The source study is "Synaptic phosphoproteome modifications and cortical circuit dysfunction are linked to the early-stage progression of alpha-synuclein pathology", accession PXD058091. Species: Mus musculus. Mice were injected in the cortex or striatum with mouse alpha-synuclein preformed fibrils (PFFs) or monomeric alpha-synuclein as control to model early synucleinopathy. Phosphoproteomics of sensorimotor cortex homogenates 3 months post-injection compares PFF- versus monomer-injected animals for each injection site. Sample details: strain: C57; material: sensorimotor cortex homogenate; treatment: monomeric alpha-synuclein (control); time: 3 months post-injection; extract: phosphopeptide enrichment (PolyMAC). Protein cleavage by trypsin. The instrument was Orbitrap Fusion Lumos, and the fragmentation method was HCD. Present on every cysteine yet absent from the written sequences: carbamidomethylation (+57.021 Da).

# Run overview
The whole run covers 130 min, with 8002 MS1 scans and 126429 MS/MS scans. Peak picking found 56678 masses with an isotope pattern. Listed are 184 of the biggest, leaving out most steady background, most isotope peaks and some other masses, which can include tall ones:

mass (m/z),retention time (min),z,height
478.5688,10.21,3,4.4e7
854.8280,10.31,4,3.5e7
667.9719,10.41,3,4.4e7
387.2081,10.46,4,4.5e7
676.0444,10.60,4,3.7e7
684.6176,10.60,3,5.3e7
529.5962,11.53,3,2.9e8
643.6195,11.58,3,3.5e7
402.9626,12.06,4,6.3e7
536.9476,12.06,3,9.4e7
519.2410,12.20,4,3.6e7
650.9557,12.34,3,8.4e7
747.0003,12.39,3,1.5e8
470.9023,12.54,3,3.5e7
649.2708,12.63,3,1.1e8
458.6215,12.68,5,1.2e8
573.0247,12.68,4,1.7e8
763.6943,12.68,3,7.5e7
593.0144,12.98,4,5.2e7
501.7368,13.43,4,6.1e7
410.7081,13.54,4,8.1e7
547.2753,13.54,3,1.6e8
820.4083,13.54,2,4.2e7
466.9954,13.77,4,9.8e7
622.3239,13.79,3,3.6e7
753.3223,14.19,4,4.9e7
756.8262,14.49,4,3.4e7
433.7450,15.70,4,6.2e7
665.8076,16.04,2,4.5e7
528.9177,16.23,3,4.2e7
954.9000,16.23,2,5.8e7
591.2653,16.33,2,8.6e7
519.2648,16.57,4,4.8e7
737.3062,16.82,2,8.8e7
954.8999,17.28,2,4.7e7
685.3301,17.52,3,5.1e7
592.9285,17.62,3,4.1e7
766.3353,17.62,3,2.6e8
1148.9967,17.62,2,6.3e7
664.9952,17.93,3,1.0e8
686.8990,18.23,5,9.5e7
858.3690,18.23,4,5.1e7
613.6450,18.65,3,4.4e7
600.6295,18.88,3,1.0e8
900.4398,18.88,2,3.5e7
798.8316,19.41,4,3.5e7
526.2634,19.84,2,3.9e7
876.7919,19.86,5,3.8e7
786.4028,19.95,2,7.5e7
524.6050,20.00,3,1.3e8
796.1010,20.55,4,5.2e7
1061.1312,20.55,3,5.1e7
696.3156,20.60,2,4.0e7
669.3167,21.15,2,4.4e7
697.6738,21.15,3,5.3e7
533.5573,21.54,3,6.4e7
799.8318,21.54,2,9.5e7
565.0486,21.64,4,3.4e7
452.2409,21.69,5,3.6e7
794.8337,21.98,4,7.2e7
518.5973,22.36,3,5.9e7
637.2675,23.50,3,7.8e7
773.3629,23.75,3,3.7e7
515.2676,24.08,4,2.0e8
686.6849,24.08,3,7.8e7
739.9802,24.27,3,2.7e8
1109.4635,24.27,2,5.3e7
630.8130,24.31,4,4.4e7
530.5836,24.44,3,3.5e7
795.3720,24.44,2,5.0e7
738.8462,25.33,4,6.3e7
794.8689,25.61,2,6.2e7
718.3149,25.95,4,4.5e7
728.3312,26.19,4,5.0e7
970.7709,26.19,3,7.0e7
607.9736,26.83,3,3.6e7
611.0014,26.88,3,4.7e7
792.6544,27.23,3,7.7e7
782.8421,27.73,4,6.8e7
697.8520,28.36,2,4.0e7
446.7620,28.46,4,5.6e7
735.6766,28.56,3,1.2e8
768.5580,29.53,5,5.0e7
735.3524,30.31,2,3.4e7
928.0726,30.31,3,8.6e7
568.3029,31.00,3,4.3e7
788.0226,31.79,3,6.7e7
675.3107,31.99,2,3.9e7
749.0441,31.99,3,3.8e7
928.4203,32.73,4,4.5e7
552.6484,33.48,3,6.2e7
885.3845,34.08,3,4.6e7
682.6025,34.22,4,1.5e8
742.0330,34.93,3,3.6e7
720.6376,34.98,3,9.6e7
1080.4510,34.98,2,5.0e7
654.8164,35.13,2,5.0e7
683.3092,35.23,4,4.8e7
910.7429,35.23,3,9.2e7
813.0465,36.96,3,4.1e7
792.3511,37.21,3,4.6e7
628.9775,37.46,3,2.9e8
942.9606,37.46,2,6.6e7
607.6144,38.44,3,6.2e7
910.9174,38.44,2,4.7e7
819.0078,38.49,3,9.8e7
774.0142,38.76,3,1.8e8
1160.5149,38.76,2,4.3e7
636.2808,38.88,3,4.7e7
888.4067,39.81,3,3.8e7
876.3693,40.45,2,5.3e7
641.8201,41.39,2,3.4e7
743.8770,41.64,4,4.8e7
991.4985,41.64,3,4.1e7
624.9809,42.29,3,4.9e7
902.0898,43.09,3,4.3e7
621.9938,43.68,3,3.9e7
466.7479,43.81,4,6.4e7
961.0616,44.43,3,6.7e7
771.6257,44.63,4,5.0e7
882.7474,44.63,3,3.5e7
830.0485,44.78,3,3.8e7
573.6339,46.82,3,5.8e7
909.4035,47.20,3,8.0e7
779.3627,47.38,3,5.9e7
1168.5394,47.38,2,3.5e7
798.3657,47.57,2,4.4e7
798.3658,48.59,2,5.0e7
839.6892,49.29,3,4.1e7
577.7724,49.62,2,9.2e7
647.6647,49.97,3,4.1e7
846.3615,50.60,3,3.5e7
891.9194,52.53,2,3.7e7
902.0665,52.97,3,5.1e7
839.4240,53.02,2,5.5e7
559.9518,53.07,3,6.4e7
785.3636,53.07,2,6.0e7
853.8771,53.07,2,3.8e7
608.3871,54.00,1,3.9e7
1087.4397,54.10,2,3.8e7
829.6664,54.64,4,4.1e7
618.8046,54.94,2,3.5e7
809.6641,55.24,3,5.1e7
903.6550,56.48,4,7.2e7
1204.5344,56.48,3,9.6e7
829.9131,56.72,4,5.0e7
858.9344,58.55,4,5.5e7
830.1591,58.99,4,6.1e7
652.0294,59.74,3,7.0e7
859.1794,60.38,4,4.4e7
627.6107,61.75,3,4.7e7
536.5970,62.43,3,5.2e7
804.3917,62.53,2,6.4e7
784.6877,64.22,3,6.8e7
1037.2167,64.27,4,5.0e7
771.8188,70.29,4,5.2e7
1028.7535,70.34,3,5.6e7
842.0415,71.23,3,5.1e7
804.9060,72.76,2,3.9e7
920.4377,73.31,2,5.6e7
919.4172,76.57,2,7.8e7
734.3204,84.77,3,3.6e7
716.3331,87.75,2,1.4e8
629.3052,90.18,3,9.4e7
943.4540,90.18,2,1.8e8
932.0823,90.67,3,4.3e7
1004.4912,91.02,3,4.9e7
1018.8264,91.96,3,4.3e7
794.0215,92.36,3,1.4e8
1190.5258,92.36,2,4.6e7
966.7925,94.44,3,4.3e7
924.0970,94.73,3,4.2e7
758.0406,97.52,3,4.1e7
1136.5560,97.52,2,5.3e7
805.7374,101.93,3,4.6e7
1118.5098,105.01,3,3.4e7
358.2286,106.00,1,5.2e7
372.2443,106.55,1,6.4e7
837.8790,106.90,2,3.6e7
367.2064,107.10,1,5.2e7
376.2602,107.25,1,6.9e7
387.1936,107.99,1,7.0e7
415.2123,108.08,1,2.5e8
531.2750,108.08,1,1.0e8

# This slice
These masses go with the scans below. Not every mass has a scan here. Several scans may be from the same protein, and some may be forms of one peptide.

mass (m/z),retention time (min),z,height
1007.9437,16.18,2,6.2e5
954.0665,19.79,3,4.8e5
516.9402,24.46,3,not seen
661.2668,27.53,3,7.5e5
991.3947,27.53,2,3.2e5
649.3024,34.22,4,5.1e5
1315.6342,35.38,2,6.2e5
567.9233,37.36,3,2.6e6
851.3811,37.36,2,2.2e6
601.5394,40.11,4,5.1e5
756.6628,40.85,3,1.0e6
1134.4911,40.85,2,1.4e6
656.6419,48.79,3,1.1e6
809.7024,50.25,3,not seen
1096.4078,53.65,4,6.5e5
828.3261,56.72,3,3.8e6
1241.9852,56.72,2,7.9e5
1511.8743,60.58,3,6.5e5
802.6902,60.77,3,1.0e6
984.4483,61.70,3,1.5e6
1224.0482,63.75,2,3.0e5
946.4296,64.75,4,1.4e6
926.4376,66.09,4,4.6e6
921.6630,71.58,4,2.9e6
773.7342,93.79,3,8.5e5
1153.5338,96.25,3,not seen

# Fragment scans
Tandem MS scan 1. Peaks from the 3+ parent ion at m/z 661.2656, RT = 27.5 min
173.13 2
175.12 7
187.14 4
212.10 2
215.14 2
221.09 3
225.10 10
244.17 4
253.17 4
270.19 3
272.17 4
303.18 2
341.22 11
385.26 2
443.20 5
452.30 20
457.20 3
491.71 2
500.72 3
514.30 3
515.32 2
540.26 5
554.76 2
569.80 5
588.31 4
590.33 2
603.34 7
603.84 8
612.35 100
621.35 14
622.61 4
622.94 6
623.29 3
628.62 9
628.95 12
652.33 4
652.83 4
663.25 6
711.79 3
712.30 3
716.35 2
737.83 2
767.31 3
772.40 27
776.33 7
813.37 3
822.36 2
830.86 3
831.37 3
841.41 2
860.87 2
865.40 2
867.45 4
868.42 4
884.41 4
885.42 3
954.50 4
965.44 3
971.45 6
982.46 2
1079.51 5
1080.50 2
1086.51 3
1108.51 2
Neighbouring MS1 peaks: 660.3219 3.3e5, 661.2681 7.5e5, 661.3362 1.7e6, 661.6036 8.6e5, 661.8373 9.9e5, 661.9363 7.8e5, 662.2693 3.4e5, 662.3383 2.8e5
Assigned peaks:
221.09,b2
244.17,y2
341.22,y3
711.79,y12-H3PO4++
860.87,y15-H3PO4++
865.40,y7
Candidate sequences:
* YGLQDS(+79.97)DEEEEEHPPK [90%]

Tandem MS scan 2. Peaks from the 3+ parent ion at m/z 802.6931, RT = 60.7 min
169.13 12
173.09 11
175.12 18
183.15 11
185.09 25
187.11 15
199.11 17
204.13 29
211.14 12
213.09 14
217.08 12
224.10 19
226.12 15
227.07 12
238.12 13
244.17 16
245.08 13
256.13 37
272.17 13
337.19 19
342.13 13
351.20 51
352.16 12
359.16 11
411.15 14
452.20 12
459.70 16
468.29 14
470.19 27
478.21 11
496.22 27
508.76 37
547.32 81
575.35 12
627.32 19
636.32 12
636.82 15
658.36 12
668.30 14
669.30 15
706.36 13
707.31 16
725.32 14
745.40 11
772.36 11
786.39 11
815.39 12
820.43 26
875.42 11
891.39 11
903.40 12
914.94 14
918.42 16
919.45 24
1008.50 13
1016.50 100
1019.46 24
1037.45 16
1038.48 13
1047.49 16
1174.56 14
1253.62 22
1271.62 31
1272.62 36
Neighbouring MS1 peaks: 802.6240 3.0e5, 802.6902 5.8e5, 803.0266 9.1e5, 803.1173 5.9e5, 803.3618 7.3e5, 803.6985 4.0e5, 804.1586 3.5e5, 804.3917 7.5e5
Assigned peaks:
183.15,internal PL-CO
185.09,internal SP
187.11,y2-NH3
199.11,internal TP
204.13,y2
211.14,internal PL
213.09,internal PD
217.08,a2
226.12,internal QP
227.07,b2-H2O
238.12,internal PGT-H2O
245.08,b2
256.13,internal PGT
342.13,internal PDE
351.20,y3
411.15,b4-H2O
470.19,internal PDEQ
508.76,y9++
547.32,y5
627.32,y12-H2O++
636.32,y12++
636.82,y12++ isotope
658.36,y6-NH3
668.30,b7-H3PO4
919.45,y8
1016.50,y9
1037.45,b11-H3PO4
1174.56,y11
1253.62,y12-H2O
1271.62,y12
1272.62,y12 isotope
Candidate sequences:
* EDSPLGS(+79.97)PGSQPGTPDEQPVFGK [50%]
* EDS(+79.97)PLGSPGSQPGTPDEQPVFGK [25%]
* EDSPLGSPGS(+79.97)QPGTPDEQPVFGK [10%]

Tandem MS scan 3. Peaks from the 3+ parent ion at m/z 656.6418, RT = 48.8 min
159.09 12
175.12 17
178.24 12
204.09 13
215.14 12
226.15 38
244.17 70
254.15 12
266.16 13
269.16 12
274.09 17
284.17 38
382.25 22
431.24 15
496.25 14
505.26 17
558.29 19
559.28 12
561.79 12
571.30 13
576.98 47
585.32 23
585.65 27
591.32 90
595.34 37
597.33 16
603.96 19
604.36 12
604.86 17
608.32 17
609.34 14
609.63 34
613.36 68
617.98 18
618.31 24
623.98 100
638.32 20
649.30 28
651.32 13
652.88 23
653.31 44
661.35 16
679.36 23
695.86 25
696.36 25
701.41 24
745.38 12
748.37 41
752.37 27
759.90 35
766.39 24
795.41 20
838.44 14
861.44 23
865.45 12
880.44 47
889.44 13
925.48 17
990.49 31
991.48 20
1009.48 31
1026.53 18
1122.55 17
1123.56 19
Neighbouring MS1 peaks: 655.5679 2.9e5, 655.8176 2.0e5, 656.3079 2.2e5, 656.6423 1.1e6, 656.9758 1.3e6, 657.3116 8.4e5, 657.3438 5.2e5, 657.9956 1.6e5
Assigned peaks:
254.15,b3-H3PO4
266.16,y2-H2O
284.17,y2
382.25,b4-H3PO4
431.24,y3
561.79,y9++
623.98,p-H3PO4+++
661.35,y11++
679.36,y5
695.86,y12-H3PO4++
696.36,y12-H3PO4++ isotope
748.37,b7-H3PO4
759.90,y13-H3PO4++
766.39,y6
861.44,b8-H3PO4
880.44,y7
990.49,b9-H3PO4
991.48,y8-H2O
1009.48,y8
1122.55,y9
1123.56,y9 isotope
Candidate sequences:
* AS(+79.97)IKS(+79.97)AKLENSTFFHK [99%]

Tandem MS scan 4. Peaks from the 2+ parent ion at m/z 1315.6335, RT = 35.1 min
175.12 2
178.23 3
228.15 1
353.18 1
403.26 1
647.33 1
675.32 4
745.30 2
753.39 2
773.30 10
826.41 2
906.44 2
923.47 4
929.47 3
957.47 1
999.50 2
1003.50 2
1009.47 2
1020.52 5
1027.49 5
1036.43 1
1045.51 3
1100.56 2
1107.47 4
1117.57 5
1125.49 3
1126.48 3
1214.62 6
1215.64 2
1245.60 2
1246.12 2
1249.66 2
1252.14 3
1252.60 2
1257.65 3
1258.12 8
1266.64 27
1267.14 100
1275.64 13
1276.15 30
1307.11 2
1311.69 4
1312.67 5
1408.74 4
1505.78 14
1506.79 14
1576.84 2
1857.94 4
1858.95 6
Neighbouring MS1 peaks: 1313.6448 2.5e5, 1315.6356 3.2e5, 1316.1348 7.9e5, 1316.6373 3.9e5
Assigned peaks:
175.12,y1
228.15,b2
353.18,internal APPS
647.33,y13-H2O++
675.32,b7-H3PO4
745.30,a7
753.39,y15++
773.30,b7
826.41,y8
906.44,y9-NH3
923.47,y9
929.47,y19++
1003.50,y10-NH3
1020.52,y10
1027.49,b11-H3PO4
1036.43,b10-H2O
1100.56,y11-NH3
1107.47,b11-H2O
1117.57,y11
1125.49,b11
1214.62,y12
1266.64,p-H3PO4++
1307.11,p-NH3++
1311.69,y13
1408.74,y14
1505.78,y15
1506.79,y15 isotope
1576.84,y16
1857.94,y19
1858.95,y19 isotope
Candidate sequences:
* ARS(+79.97)SYGAPPSAPPPPPPPPPQGGSQR [50%]
* ARSS(+79.97)YGAPPSAPPPPPPPPPQGGSQR [40%]

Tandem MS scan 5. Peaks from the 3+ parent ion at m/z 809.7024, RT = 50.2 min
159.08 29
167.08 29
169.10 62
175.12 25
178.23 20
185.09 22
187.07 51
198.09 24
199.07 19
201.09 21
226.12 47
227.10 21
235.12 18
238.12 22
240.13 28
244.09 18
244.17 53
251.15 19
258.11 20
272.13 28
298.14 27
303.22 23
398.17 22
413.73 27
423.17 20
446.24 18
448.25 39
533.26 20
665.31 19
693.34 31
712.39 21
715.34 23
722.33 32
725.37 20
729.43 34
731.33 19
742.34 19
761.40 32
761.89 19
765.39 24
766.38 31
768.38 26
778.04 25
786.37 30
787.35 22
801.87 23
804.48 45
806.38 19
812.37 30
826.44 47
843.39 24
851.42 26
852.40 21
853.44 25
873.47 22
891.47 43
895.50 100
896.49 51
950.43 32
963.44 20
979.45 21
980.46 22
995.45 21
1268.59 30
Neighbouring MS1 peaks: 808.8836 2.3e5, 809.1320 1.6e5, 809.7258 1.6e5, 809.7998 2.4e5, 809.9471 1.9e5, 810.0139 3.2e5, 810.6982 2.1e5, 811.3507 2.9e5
Assigned peaks: none
Candidate sequences: no reliable match

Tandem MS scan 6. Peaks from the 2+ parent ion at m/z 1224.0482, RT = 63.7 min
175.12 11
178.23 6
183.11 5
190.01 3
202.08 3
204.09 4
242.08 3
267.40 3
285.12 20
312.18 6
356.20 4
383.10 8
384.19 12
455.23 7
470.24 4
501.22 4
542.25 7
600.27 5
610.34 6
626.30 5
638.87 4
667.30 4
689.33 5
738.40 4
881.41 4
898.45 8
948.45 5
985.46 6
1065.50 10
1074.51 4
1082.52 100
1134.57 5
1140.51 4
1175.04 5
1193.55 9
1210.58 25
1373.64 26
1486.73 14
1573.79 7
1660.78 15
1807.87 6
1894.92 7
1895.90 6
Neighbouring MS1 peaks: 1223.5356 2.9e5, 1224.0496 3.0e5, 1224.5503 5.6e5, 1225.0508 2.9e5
Assigned peaks:
175.12,y1
202.08,b2
285.12,b3-H3PO4
312.18,y2
383.10,b3
384.19,b4-H3PO4
455.23,b5-H3PO4
542.25,b6-H3PO4
610.34,y5
689.33,b7-H3PO4
738.40,y6
881.41,y7-NH3
985.46,y8
1065.50,y9-NH3
1074.51,y19-H3PO4++
1082.52,y9
1193.55,y10-NH3
1210.58,y10
1373.64,y11
1486.73,y12
1660.78,y14
1807.87,y15
Candidate sequences:
* SNT(+79.97)VASFSSLYQPSCQGQLHR [95%]

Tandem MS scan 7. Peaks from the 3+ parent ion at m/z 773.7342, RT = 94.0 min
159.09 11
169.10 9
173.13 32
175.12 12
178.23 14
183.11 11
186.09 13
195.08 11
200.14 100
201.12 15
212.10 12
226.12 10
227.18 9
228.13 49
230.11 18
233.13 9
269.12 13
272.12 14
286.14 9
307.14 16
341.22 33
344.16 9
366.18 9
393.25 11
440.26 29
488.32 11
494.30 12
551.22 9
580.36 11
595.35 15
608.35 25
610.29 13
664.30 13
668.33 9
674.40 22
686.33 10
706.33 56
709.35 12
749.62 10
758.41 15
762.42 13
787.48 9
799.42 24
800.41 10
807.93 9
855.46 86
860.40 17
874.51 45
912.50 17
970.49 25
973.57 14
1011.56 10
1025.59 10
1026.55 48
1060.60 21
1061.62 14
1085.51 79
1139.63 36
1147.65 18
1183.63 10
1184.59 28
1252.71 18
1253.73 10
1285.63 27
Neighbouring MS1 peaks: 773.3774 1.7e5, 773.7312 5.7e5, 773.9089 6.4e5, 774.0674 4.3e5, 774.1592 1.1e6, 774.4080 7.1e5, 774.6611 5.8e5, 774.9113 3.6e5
Assigned peaks:
159.09,imm. W
175.12,y1
226.12,internal APG
269.12,internal GPN
366.18,internal PGPN
440.26,b4-H3PO4
488.32,y4
608.35,b6-H3PO4
674.40,y5
706.33,b6
762.42,b8-H3PO4
787.48,y6
860.40,b8
874.51,y7
973.57,y8
1060.60,y9
1147.65,y10
Candidate sequences:
* RTS(+79.97)LPAPGPNTSSVSLWSILR [70%]
* RT(+79.97)SLPAPGPNTSSVSLWSILR [30%]
Probably mixed in: NIILEEGKEILVGDVGQTVDDPYTTFVK/4 at m/z 773.91, with b2 228.13, b3 341.22, y3 393.25, y4 494.30, y5 595.35, y6 758.41, y7 855.46, y8 970.49, b9 1026.55, y9 1085.51, b10 1139.63, y10 1184.59, b11 1252.71, y11 1285.63

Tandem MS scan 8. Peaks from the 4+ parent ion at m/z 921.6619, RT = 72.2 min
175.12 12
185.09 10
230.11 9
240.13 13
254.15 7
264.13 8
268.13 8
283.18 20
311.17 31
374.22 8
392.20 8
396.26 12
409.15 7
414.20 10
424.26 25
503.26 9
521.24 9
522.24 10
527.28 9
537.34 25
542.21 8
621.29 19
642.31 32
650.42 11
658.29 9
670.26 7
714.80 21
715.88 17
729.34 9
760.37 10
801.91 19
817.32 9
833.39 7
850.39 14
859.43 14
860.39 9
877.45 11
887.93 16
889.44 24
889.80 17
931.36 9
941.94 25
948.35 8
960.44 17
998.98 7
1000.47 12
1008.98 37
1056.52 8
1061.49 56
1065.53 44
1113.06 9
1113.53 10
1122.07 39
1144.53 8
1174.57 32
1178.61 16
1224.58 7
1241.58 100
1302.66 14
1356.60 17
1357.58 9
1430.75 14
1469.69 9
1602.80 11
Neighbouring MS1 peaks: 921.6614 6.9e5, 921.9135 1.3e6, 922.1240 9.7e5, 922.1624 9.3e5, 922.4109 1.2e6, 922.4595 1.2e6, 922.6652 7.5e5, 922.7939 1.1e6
Assigned peaks:
392.20,y4
414.20,internal PSTQ
521.24,y5
527.28,internal PSTQL
621.29,y13++
642.31,internal PSTQLD
658.29,y6
729.34,y7
941.94,y19++
948.35,b8
1144.53,y12
1241.58,y13
1356.60,y14
1469.69,y15
Candidate sequences:
* MEPPS(+79.97)PTQEGGPSQNALPSTQLDPGGGLMAHEGGMK [75%]
* MEPPSPT(+79.97)QEGGPSQNALPSTQLDPGGGLMAHEGGMK [10%]
* something else [15%]

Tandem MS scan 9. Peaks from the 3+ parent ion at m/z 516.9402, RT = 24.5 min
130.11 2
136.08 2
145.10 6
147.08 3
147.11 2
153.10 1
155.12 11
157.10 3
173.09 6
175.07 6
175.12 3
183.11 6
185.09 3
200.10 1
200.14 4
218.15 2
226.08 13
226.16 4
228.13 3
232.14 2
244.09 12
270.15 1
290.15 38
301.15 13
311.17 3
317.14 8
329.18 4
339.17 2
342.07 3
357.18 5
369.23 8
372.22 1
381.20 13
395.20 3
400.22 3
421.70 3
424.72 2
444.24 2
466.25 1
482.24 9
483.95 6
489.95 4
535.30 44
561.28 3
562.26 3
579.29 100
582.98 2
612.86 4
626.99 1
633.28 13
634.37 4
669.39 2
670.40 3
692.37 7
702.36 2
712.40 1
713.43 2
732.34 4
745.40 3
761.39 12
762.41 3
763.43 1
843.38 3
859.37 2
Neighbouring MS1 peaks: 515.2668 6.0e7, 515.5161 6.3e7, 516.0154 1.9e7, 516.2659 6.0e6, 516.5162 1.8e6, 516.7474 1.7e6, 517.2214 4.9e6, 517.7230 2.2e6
Assigned peaks: none
Candidate sequences: no reliable match

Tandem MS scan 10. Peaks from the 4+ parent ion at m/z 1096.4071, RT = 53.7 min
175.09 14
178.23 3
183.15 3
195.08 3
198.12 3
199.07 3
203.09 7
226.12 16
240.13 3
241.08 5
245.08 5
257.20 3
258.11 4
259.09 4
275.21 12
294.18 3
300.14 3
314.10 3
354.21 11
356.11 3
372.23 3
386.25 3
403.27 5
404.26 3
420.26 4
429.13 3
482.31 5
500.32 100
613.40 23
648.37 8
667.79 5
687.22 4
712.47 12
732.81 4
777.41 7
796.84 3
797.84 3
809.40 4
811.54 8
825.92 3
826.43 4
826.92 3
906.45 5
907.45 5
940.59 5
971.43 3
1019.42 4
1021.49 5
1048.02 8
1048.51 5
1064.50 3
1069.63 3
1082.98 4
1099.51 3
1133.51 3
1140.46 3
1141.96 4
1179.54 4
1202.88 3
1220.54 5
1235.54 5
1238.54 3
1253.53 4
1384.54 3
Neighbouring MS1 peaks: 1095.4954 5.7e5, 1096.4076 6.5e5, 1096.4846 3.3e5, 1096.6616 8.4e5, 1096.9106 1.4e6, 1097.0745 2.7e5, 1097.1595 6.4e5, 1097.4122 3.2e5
Assigned peaks:
175.09,a2
198.12,internal PQ-CO
203.09,b2
226.12,internal PQ
241.08,internal EE-H2O
245.08,internal ED
257.20,y2-H2O
259.09,internal EE
275.21,y2
300.14,b3
354.21,internal PQK
403.27,y3
420.26,internal PPPK
482.31,y4-H2O
500.32,y4
613.40,y5
648.37,internal PPPKEV
712.47,y6
811.54,y7
940.59,y8
1069.63,y9
Candidate sequences:
* MAPPPKEVEEDS(+79.97)EDEEMS(+79.97)EDEDDS(+79.97)S(+79.97)GEEEVVIPQKK [55%]
* something else [45%]

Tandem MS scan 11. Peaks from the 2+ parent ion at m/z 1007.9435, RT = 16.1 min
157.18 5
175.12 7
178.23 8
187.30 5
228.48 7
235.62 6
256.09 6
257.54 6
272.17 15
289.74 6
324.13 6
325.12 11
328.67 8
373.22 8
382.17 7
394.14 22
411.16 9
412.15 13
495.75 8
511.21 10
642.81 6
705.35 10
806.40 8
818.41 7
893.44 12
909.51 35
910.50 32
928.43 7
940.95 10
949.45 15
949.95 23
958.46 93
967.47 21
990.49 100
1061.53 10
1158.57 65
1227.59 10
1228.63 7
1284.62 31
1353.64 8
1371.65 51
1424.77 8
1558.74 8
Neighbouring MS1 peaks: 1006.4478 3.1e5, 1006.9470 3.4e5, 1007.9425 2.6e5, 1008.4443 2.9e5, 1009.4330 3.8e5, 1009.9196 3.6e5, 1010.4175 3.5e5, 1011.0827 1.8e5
Assigned peaks:
175.12,y1
256.09,b3-NH3
272.17,y2
373.22,y3
495.75,y10++
642.81,y14-H3PO4++
705.35,y7
806.40,y8
893.44,y9
990.49,y10
1061.53,y11
1158.57,y12
1227.59,y13-H3PO4
1284.62,y14-H3PO4
1371.65,y15-H3PO4
Candidate sequences:
* QGSSSVSGS(+79.97)PAPSTSGTSTPR [99%]

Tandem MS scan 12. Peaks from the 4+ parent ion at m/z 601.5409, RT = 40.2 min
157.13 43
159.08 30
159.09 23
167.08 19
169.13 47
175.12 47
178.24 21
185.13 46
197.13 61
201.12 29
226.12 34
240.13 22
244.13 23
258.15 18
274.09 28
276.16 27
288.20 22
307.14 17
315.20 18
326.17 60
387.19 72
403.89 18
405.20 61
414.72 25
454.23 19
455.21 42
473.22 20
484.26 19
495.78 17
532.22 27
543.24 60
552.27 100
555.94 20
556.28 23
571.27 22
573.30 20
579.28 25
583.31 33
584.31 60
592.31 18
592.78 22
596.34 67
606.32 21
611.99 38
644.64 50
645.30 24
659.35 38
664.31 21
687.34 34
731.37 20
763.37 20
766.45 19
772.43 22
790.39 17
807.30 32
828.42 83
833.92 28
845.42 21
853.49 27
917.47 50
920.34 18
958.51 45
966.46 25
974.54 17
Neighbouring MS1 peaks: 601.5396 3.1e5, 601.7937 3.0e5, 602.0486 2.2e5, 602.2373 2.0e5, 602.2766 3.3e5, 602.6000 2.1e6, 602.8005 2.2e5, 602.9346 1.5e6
Assigned peaks:
157.13,a2
185.13,b2
201.12,y2-NH3
240.13,internal SLG-H2O
258.15,internal SLG
315.20,y3
454.23,b5-H2O
495.78,y10++
596.34,y6
644.64,y19+++
766.45,y8
790.39,y16-NH3++
853.49,y9
917.47,y19-H3PO4++
966.46,y19++
Candidate sequences:
* LATGEPAS(+79.97)PHDSLGHSGLPPSPAK [65%]
* LATGEPASPHDS(+79.97)LGHSGLPPSPAK [25%]

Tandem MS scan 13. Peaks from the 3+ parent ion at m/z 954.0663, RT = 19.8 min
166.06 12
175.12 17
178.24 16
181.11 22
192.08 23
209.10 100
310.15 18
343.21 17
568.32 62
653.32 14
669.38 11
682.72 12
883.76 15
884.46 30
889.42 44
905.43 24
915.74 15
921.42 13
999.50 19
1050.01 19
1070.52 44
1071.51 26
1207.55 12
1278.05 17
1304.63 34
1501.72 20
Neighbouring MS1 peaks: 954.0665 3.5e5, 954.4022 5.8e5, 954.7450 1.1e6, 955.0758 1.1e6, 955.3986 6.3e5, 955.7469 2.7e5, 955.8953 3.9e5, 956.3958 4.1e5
Assigned peaks:
175.12,y1
181.11,a2
209.10,b2
310.15,b3
343.21,y3
568.32,y6
884.46,y9
921.42,p-H3PO4+++
999.50,y10
1070.52,y11
1304.63,y13
1501.72,y15-H3PO4
Candidate sequences:
* AHTESCSCSLQQS(+79.97)PHADNTTPGAPAR [65%]
* AHTESCSCS(+79.97)LQQSPHADNTTPGAPAR [5%]
* AHTES(+79.97)CSCSLQQSPHADNTTPGAPAR [5%]
* AHTESCS(+79.97)CSLQQSPHADNTTPGAPAR [5%]

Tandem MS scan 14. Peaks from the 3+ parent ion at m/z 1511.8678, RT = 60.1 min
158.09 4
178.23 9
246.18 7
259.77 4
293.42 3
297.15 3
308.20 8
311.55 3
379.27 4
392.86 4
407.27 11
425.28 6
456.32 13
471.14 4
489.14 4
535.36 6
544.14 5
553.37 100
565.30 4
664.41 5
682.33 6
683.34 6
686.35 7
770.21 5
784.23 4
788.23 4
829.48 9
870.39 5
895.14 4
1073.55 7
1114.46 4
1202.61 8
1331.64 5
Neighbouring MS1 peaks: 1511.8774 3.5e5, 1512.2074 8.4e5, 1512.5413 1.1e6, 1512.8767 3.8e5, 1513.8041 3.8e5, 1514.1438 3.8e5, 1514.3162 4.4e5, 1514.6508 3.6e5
Assigned peaks:
158.09,a2
246.18,y2
308.20,internal PPI
407.27,internal PPIV
456.32,y4
553.37,y5
664.41,y6-H2O
686.35,b6
829.48,y7
870.39,b8-H3PO4
1073.55,y9
1114.46,b10-H3PO4
1331.64,y11
Candidate sequences:
* NAKKEDS(+79.97)DEDEDEEDEDDS(+79.97)DEDEDDEEEDEFEPPIVK [90%]

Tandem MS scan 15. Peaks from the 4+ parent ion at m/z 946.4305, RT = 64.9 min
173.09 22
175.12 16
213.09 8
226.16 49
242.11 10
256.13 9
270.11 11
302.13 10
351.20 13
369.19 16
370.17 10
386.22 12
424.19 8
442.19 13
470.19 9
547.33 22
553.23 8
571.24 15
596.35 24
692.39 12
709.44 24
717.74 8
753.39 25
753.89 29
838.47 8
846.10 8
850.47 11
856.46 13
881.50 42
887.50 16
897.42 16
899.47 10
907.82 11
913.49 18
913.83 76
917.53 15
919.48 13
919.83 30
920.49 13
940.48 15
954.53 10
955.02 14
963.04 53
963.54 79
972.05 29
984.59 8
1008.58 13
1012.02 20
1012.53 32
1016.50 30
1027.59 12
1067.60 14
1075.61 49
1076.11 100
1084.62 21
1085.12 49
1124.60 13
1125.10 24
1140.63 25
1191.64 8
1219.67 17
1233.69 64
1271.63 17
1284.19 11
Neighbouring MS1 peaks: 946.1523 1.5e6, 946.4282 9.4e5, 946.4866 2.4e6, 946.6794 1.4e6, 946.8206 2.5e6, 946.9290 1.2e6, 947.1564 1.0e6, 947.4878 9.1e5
Assigned peaks:
351.20,y3
547.33,y5
940.48,y19-H2O++
1016.50,y9
1271.63,y12
Candidate sequences:
* EGS(+79.97)PLKEESLAREDS(+79.97)PLGSPGSQPGTPDEQPVFGK [25%]
* EGS(+79.97)PLKEESLAREDSPLGS(+79.97)PGSQPGTPDEQPVFGK [10%]
* EGS(+79.97)PLKEES(+79.97)LAREDSPLGSPGSQPGTPDEQPVFGK [5%]
* EGSPLKEES(+79.97)LAREDS(+79.97)PLGSPGSQPGTPDEQPVFGK [5%]
* something else [55%]

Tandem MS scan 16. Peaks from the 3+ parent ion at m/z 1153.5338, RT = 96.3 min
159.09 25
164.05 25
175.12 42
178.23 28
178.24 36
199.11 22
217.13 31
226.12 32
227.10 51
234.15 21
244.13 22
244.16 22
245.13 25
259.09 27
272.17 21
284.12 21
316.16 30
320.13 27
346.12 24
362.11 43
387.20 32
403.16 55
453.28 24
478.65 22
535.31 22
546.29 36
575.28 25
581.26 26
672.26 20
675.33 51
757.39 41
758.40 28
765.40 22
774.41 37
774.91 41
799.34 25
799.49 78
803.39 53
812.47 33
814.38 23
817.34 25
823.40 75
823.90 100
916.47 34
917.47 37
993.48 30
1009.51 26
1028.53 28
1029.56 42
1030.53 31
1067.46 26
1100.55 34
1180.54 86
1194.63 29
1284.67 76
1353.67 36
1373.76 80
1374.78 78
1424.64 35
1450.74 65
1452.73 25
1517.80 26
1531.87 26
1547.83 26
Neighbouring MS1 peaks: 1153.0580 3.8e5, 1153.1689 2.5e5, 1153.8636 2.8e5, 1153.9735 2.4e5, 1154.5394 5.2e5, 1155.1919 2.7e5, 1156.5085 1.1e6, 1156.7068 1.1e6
Assigned peaks:
175.12,y1
316.16,internal PFA
362.11,internal PPS(+79.97)
387.20,internal PFAA
546.29,y4
675.33,y5
774.41,y14-H3PO4++
774.91,y14-H3PO4++ isotope
803.39,y6
814.38,y14-H2O++
823.40,y14++
823.90,y14++ isotope
916.47,y7
917.47,y7 isotope
1029.56,y8
1067.46,b13
1180.54,b14
1284.67,y11
1424.64,b16
1450.74,y13-H3PO4
1547.83,y14-H3PO4
Candidate sequences:
* SGHLGSGEGGNGGLPFAACSPPS(+79.97)PSALIQELEER [90%]

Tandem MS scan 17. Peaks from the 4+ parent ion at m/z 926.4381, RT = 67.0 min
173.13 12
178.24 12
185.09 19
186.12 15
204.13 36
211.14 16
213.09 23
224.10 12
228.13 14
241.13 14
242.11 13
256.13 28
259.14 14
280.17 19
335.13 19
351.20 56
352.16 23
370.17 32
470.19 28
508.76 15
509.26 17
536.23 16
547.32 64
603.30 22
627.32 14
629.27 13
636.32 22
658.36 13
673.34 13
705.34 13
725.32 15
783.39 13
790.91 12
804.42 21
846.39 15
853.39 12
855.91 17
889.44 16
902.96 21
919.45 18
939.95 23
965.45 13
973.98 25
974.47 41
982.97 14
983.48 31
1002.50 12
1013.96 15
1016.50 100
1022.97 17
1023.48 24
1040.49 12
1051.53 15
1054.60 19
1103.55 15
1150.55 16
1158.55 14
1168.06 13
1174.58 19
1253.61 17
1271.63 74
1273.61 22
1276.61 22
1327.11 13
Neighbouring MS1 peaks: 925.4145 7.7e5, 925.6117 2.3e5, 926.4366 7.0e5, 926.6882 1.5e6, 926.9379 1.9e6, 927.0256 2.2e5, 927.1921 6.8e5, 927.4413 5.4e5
Assigned peaks:
185.09,internal SP
186.12,y2-H2O
204.13,y2
211.14,internal PL
213.09,internal PD
224.10,internal GSP-H2O
242.11,internal GSP
256.13,internal PGT
351.20,y3
370.17,internal PGSQ
508.76,y9++
509.26,y9++ isotope
547.32,y5
627.32,y12-H2O++
636.32,y12++
658.36,y6-NH3
705.34,b13-NH3++
804.42,y7
853.39,b8-NH3
855.91,y17-NH3++
919.45,y8
982.97,b19-H3PO4++
1016.50,y9
1022.97,b19-H2O++
1023.48,b19-H2O++ isotope
1174.58,y11
1253.61,y12-H2O
1271.63,y12
Candidate sequences:
* EGSPLKEESLAREDS(+79.97)PLGSPGSQPGTPDEQPVFGK [45%]
* EGSPLKEES(+79.97)LAREDSPLGSPGSQPGTPDEQPVFGK [20%]
* EGSPLKEESLAREDSPLGS(+79.97)PGSQPGTPDEQPVFGK [10%]
* EGS(+79.97)PLKEESLAREDSPLGSPGSQPGTPDEQPVFGK [10%]

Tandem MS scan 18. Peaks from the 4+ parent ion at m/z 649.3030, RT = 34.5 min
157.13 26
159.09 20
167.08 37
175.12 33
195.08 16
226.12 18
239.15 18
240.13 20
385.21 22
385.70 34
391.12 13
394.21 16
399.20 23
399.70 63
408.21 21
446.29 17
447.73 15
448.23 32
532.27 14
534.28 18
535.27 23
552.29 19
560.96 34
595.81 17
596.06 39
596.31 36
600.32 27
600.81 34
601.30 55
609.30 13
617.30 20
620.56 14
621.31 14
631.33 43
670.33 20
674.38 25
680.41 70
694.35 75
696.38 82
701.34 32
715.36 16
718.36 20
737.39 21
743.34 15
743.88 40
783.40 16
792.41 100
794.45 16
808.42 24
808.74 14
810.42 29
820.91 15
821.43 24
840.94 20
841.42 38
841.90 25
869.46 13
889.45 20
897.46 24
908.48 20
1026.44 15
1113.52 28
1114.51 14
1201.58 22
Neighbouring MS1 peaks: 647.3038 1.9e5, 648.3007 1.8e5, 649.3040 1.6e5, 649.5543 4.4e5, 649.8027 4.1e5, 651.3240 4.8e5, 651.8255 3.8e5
Assigned peaks:
239.15,b2-H2O
240.13,b2-NH3
394.21,b3
408.21,b8-H3PO4++
446.29,y4
534.28,b5-H2O
535.27,b5-NH3
552.29,b5
601.30,y11-H3PO4++
631.33,b6-H2O
680.41,y6
694.35,y13-H3PO4++
718.36,b7-H3PO4
743.34,y13++
743.88,y14-H3PO4++
792.41,y15-H3PO4++
840.94,y16-H3PO4++
1201.58,y11-H3PO4
Candidate sequences:
* QKHSAPS(+79.97)PPVSVGS(+79.97)EEHPHSVLK [85%]
* something else [15%]

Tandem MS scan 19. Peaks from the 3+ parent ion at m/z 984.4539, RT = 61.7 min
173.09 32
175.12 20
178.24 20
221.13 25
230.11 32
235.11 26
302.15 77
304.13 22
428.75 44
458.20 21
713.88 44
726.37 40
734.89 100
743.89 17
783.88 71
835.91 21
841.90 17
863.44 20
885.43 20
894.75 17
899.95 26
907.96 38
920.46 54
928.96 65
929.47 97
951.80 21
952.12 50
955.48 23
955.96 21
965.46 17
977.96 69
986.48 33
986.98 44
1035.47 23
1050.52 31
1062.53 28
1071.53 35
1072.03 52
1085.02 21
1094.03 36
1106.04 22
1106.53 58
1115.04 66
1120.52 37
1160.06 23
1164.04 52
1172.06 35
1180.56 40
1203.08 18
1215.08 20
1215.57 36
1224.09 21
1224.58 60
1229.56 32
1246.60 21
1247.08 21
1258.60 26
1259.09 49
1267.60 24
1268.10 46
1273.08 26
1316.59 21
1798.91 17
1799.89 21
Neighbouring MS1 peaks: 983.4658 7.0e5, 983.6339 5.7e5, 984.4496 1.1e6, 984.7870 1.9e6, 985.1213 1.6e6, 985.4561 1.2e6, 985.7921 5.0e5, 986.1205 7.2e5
Assigned peaks:
173.09,b2
175.12,y1
235.11,internal FS
302.15,b3-H2O
428.75,y7++
734.89,y14-H3PO4++
783.88,y14++
835.91,y16-H3PO4++
928.96,y18-H3PO4++
929.47,y18-H3PO4++ isotope
951.80,p-H3PO4+++
977.96,y18++
986.48,y19-H3PO4++
986.98,y19-H3PO4++ isotope
1035.47,y19++
1062.53,y9-H2O
1071.53,y21-H3PO4++
1072.03,y21-H3PO4++ isotope
1115.04,y22-H3PO4++
1120.52,y21++
1164.04,y22++
1180.56,y23-H3PO4++
1224.09,y24-H3PO4++
1224.58,y24-H3PO4++ isotope
1229.56,y23++
1247.08,b25-H3PO4++
1267.60,y25-H3PO4++
1268.10,y25-H3PO4++ isotope
1273.08,y24++
1316.59,y25++
Candidate sequences:
* ATFSSMSGLDSVSDSGEGRGS(+79.97)PLREVSR [75%]
* ATFSSMSGLDSVSDS(+79.97)GEGRGSPLREVSR [10%]
* something else [15%]

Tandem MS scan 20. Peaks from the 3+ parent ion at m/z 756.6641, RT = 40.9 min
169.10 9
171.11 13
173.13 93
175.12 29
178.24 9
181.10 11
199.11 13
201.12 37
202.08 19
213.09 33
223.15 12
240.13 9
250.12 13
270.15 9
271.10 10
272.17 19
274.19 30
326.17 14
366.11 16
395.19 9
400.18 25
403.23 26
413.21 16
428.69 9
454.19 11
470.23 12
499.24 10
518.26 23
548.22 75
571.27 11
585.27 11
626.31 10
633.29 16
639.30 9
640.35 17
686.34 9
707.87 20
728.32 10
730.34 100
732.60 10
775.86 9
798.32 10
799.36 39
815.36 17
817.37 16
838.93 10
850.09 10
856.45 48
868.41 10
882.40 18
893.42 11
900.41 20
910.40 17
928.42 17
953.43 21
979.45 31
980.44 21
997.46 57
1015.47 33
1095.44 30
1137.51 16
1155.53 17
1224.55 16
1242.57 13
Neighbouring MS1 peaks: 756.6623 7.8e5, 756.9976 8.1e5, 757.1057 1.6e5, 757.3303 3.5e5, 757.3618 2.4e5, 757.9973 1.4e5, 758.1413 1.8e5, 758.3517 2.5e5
Assigned peaks:
171.11,internal TP-CO
173.13,a2
175.12,y1
181.10,internal TP-H2O
199.11,internal TP
201.12,b2
202.08,internal SN
213.09,internal PD
270.15,b3-H2O
274.19,y2
326.17,internal PDI
366.11,internal PTS(+79.97)
400.18,y7-H3PO4++
403.23,y3
413.21,internal PDIS
470.23,internal PDISG
499.24,y9-H3PO4++
518.26,y4
548.22,y9++
585.27,b6-H2O
633.29,y5
730.34,y6
798.32,b8-NH3
799.36,y7-H3PO4
815.36,b8
900.41,y8-H3PO4
997.46,b10-H2O
1015.47,b10
1095.44,y9
1155.53,b12-H2O
1242.57,y12-H3PO4
Candidate sequences:
* SLSNSNPDISGTPTS(+79.97)PDDEVR [95%]
* SLSNSNPDISGTPT(+79.97)SPDDEVR [5%]

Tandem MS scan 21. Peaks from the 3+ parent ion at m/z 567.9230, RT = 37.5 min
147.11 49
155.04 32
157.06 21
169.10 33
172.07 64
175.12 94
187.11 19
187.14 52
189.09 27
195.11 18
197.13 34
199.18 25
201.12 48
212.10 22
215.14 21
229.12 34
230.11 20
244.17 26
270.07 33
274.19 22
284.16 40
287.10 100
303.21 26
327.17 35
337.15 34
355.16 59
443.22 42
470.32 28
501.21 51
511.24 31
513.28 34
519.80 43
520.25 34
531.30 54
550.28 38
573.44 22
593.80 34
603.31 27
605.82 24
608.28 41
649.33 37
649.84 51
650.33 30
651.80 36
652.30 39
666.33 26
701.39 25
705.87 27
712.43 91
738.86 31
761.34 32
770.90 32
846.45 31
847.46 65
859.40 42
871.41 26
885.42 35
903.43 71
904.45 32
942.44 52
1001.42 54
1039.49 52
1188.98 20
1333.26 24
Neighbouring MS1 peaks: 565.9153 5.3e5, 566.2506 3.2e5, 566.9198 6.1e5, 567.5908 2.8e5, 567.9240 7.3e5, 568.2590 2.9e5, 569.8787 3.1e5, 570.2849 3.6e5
Assigned peaks:
155.04,b2-NH3
172.07,b2
175.12,y1
270.07,b3-NH3
287.10,b3
303.21,y2
501.21,y8++
531.30,y4
608.28,y10++
651.80,y11++
652.30,y11++ isotope
701.39,y6-H3PO4
903.43,y8-H3PO4
1001.42,y8
Candidate sequences:
* GNDLSTISDTS(+79.97)PMKR [85%]
* GNDLSTISDT(+79.97)SPMKR [15%]

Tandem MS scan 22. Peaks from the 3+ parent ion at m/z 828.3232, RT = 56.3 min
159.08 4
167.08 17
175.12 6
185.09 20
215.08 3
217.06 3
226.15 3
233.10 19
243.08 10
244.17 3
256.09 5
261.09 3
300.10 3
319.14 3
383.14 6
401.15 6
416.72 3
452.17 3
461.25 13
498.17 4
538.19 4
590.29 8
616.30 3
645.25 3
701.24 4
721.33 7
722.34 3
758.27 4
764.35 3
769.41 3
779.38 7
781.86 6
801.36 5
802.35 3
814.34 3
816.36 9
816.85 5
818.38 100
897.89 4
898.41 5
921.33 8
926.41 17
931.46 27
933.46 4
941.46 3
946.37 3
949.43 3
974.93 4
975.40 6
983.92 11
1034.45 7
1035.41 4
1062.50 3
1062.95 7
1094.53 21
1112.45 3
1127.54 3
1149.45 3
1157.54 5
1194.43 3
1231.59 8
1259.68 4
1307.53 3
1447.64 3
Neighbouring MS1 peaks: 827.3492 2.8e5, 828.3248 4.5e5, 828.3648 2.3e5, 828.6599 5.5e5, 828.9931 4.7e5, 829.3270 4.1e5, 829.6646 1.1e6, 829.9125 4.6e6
Assigned peaks:
159.08,internal GT
175.12,y1
233.10,a2
243.08,b2-H2O
261.09,b2
300.10,b3-H2O
401.15,b4-H2O
461.25,y4
590.29,y5
616.30,y10++
721.33,y6
781.86,y13++
801.36,y7-NH3
816.36,y14-H3PO4++
818.38,y7
897.89,y15-H3PO4++
926.41,y16-H3PO4++
931.46,y8
983.92,y17-H3PO4++
1034.45,y18-H3PO4++
1062.95,y19-H3PO4++
1094.53,y9
1231.59,y10
1447.64,y12
Candidate sequences:
* EMGTDGYS(+79.97)DSEHYLPMEGQTR [95%]

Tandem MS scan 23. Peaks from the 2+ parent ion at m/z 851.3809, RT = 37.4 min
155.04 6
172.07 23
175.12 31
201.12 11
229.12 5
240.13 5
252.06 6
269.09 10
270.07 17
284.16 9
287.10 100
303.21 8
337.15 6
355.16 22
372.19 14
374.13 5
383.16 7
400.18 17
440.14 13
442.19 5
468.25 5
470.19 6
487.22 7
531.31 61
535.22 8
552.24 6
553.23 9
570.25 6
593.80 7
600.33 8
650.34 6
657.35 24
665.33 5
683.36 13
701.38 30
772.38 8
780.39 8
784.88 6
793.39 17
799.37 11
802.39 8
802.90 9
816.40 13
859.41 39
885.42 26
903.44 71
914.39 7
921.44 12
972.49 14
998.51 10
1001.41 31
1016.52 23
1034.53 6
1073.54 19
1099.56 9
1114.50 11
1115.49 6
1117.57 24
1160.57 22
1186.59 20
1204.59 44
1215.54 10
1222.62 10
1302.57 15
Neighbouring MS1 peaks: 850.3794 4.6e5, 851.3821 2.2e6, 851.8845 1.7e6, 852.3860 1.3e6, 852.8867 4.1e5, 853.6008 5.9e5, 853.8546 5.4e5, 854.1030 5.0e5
Same neutral mass as scan 21, in a different charge state and at about the same time. Shared peaks include that scan's b2, b3, y1, y2, y4 and y8.
Assigned peaks:
155.04,b2-NH3
172.07,b2
175.12,y1
201.12,internal LS
229.12,internal DL
269.09,b3-H2O
270.07,b3-NH3
287.10,b3
303.21,y2
372.19,a4
383.16,b4-NH3
400.18,b4
470.19,b5-NH3
487.22,b5
531.31,y4
570.25,b6-H2O
600.33,y5-H3PO4
701.38,y6-H3PO4
802.39,p-H3PO4++
802.90,p-H3PO4++ isotope
816.40,y7-H3PO4
903.44,y8-H3PO4
914.39,y7
1001.41,y8
1016.52,y9-H3PO4
1114.50,y9
1117.57,y10-H3PO4
1204.59,y11-H3PO4
1215.54,y10
1302.57,y11
Candidate sequences:
* GNDLSTISDTS(+79.97)PMKR [98%]

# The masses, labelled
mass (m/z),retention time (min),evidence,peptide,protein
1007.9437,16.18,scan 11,QGSSSVSGS(+79.97)PAPSTSGTSTPR,Cacna1a
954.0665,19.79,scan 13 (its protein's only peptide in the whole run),AHTESCSCSLQQS(+79.97)PHADNTTPGAPAR (site uncertain),Pde5a (rests on one peptide)
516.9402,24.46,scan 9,not assigned,-
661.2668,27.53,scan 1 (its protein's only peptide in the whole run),YGLQDS(+79.97)DEEEEEHPPK,Nup98 (rests on one peptide)
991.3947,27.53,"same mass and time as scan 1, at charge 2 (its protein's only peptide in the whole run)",YGLQDS(+79.97)DEEEEEHPPK,Nup98 (rests on one peptide)
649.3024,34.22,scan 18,QKHSAPS(+79.97)PPVSVGS(+79.97)EEHPHSVLK,Purg
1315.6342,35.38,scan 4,ARS(+79.97)SYGAPPSAPPPPPPPPPQGGSQR (site uncertain),Tmem121b
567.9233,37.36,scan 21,GNDLSTISDTS(+79.97)PMKR (site uncertain),Cacna1a
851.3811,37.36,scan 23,GNDLSTISDTS(+79.97)PMKR,Cacna1a
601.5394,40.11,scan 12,LATGEPAS(+79.97)PHDSLGHSGLPPSPAK (site uncertain),Cacna1a
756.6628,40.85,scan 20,SLSNSNPDISGTPTS(+79.97)PDDEVR (site uncertain),Dock7
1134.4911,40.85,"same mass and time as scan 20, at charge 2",SLSNSNPDISGTPTS(+79.97)PDDEVR (site uncertain),Dock7
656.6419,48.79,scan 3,AS(+79.97)IKS(+79.97)AKLENSTFFHK,Cacna1a
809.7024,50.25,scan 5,not assigned,-
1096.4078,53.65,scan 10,MAPPPKEVEEDS(+79.97)EDEEMS(+79.97)EDEDDS(+79.97)S(+79.97)GEEEVVIPQKK (uncertain),"Ncl, if the peptide is right"
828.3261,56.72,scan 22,EMGTDGYS(+79.97)DSEHYLPMEGQTR,Cacna1a
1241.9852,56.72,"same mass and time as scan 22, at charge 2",EMGTDGYS(+79.97)DSEHYLPMEGQTR,Cacna1a
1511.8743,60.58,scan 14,NAKKEDS(+79.97)DEDEDEEDEDDS(+79.97)DEDEDDEEEDEFEPPIVK,Ncl
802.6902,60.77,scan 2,EDSPLGS(+79.97)PGSQPGTPDEQPVFGK (site uncertain),Ermn
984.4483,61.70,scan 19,ATFSSMSGLDSVSDSGEGRGS(+79.97)PLREVSR (site uncertain),Lmo7
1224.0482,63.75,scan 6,SNT(+79.97)VASFSSLYQPSCQGQLHR,Tsc2
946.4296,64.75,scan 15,EGS(+79.97)PLKEESLAREDS(+79.97)PLGSPGSQPGTPDEQPVFGK (only a guess),"Ermn, if the peptide is right"
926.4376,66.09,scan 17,EGSPLKEESLAREDS(+79.97)PLGSPGSQPGTPDEQPVFGK (site uncertain),Ermn
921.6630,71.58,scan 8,MEPPS(+79.97)PTQEGGPSQNALPSTQLDPGGGLMAHEGGMK (site uncertain),Cacna1a
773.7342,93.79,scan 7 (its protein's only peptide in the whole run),RTS(+79.97)LPAPGPNTSSVSLWSILR (site uncertain),Osbpl3 (rests on one peptide)
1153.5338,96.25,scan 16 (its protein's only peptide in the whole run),SGHLGSGEGGNGGLPFAACSPPS(+79.97)PSALIQELEER,Lzts3 (rests on one peptide)

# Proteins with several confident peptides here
- Scans 2 and 17: 2 peptides of Ermin (Ermn, Q5EBJ4). These scans cover residues 209-243 of its 281 residues. Scan 15 may belong here too.
- Scans 3, 8, 11, 12, 21, 22 and 23: 6 peptides of Voltage-dependent P/Q-type calcium channel subunit alpha-1A (Cacna1a, P97445). These scans cover residues 458-473, 1031-1054, 1942-1977, 2021-2041, 2061-2075 and 2212-2232 of its 2368 residues.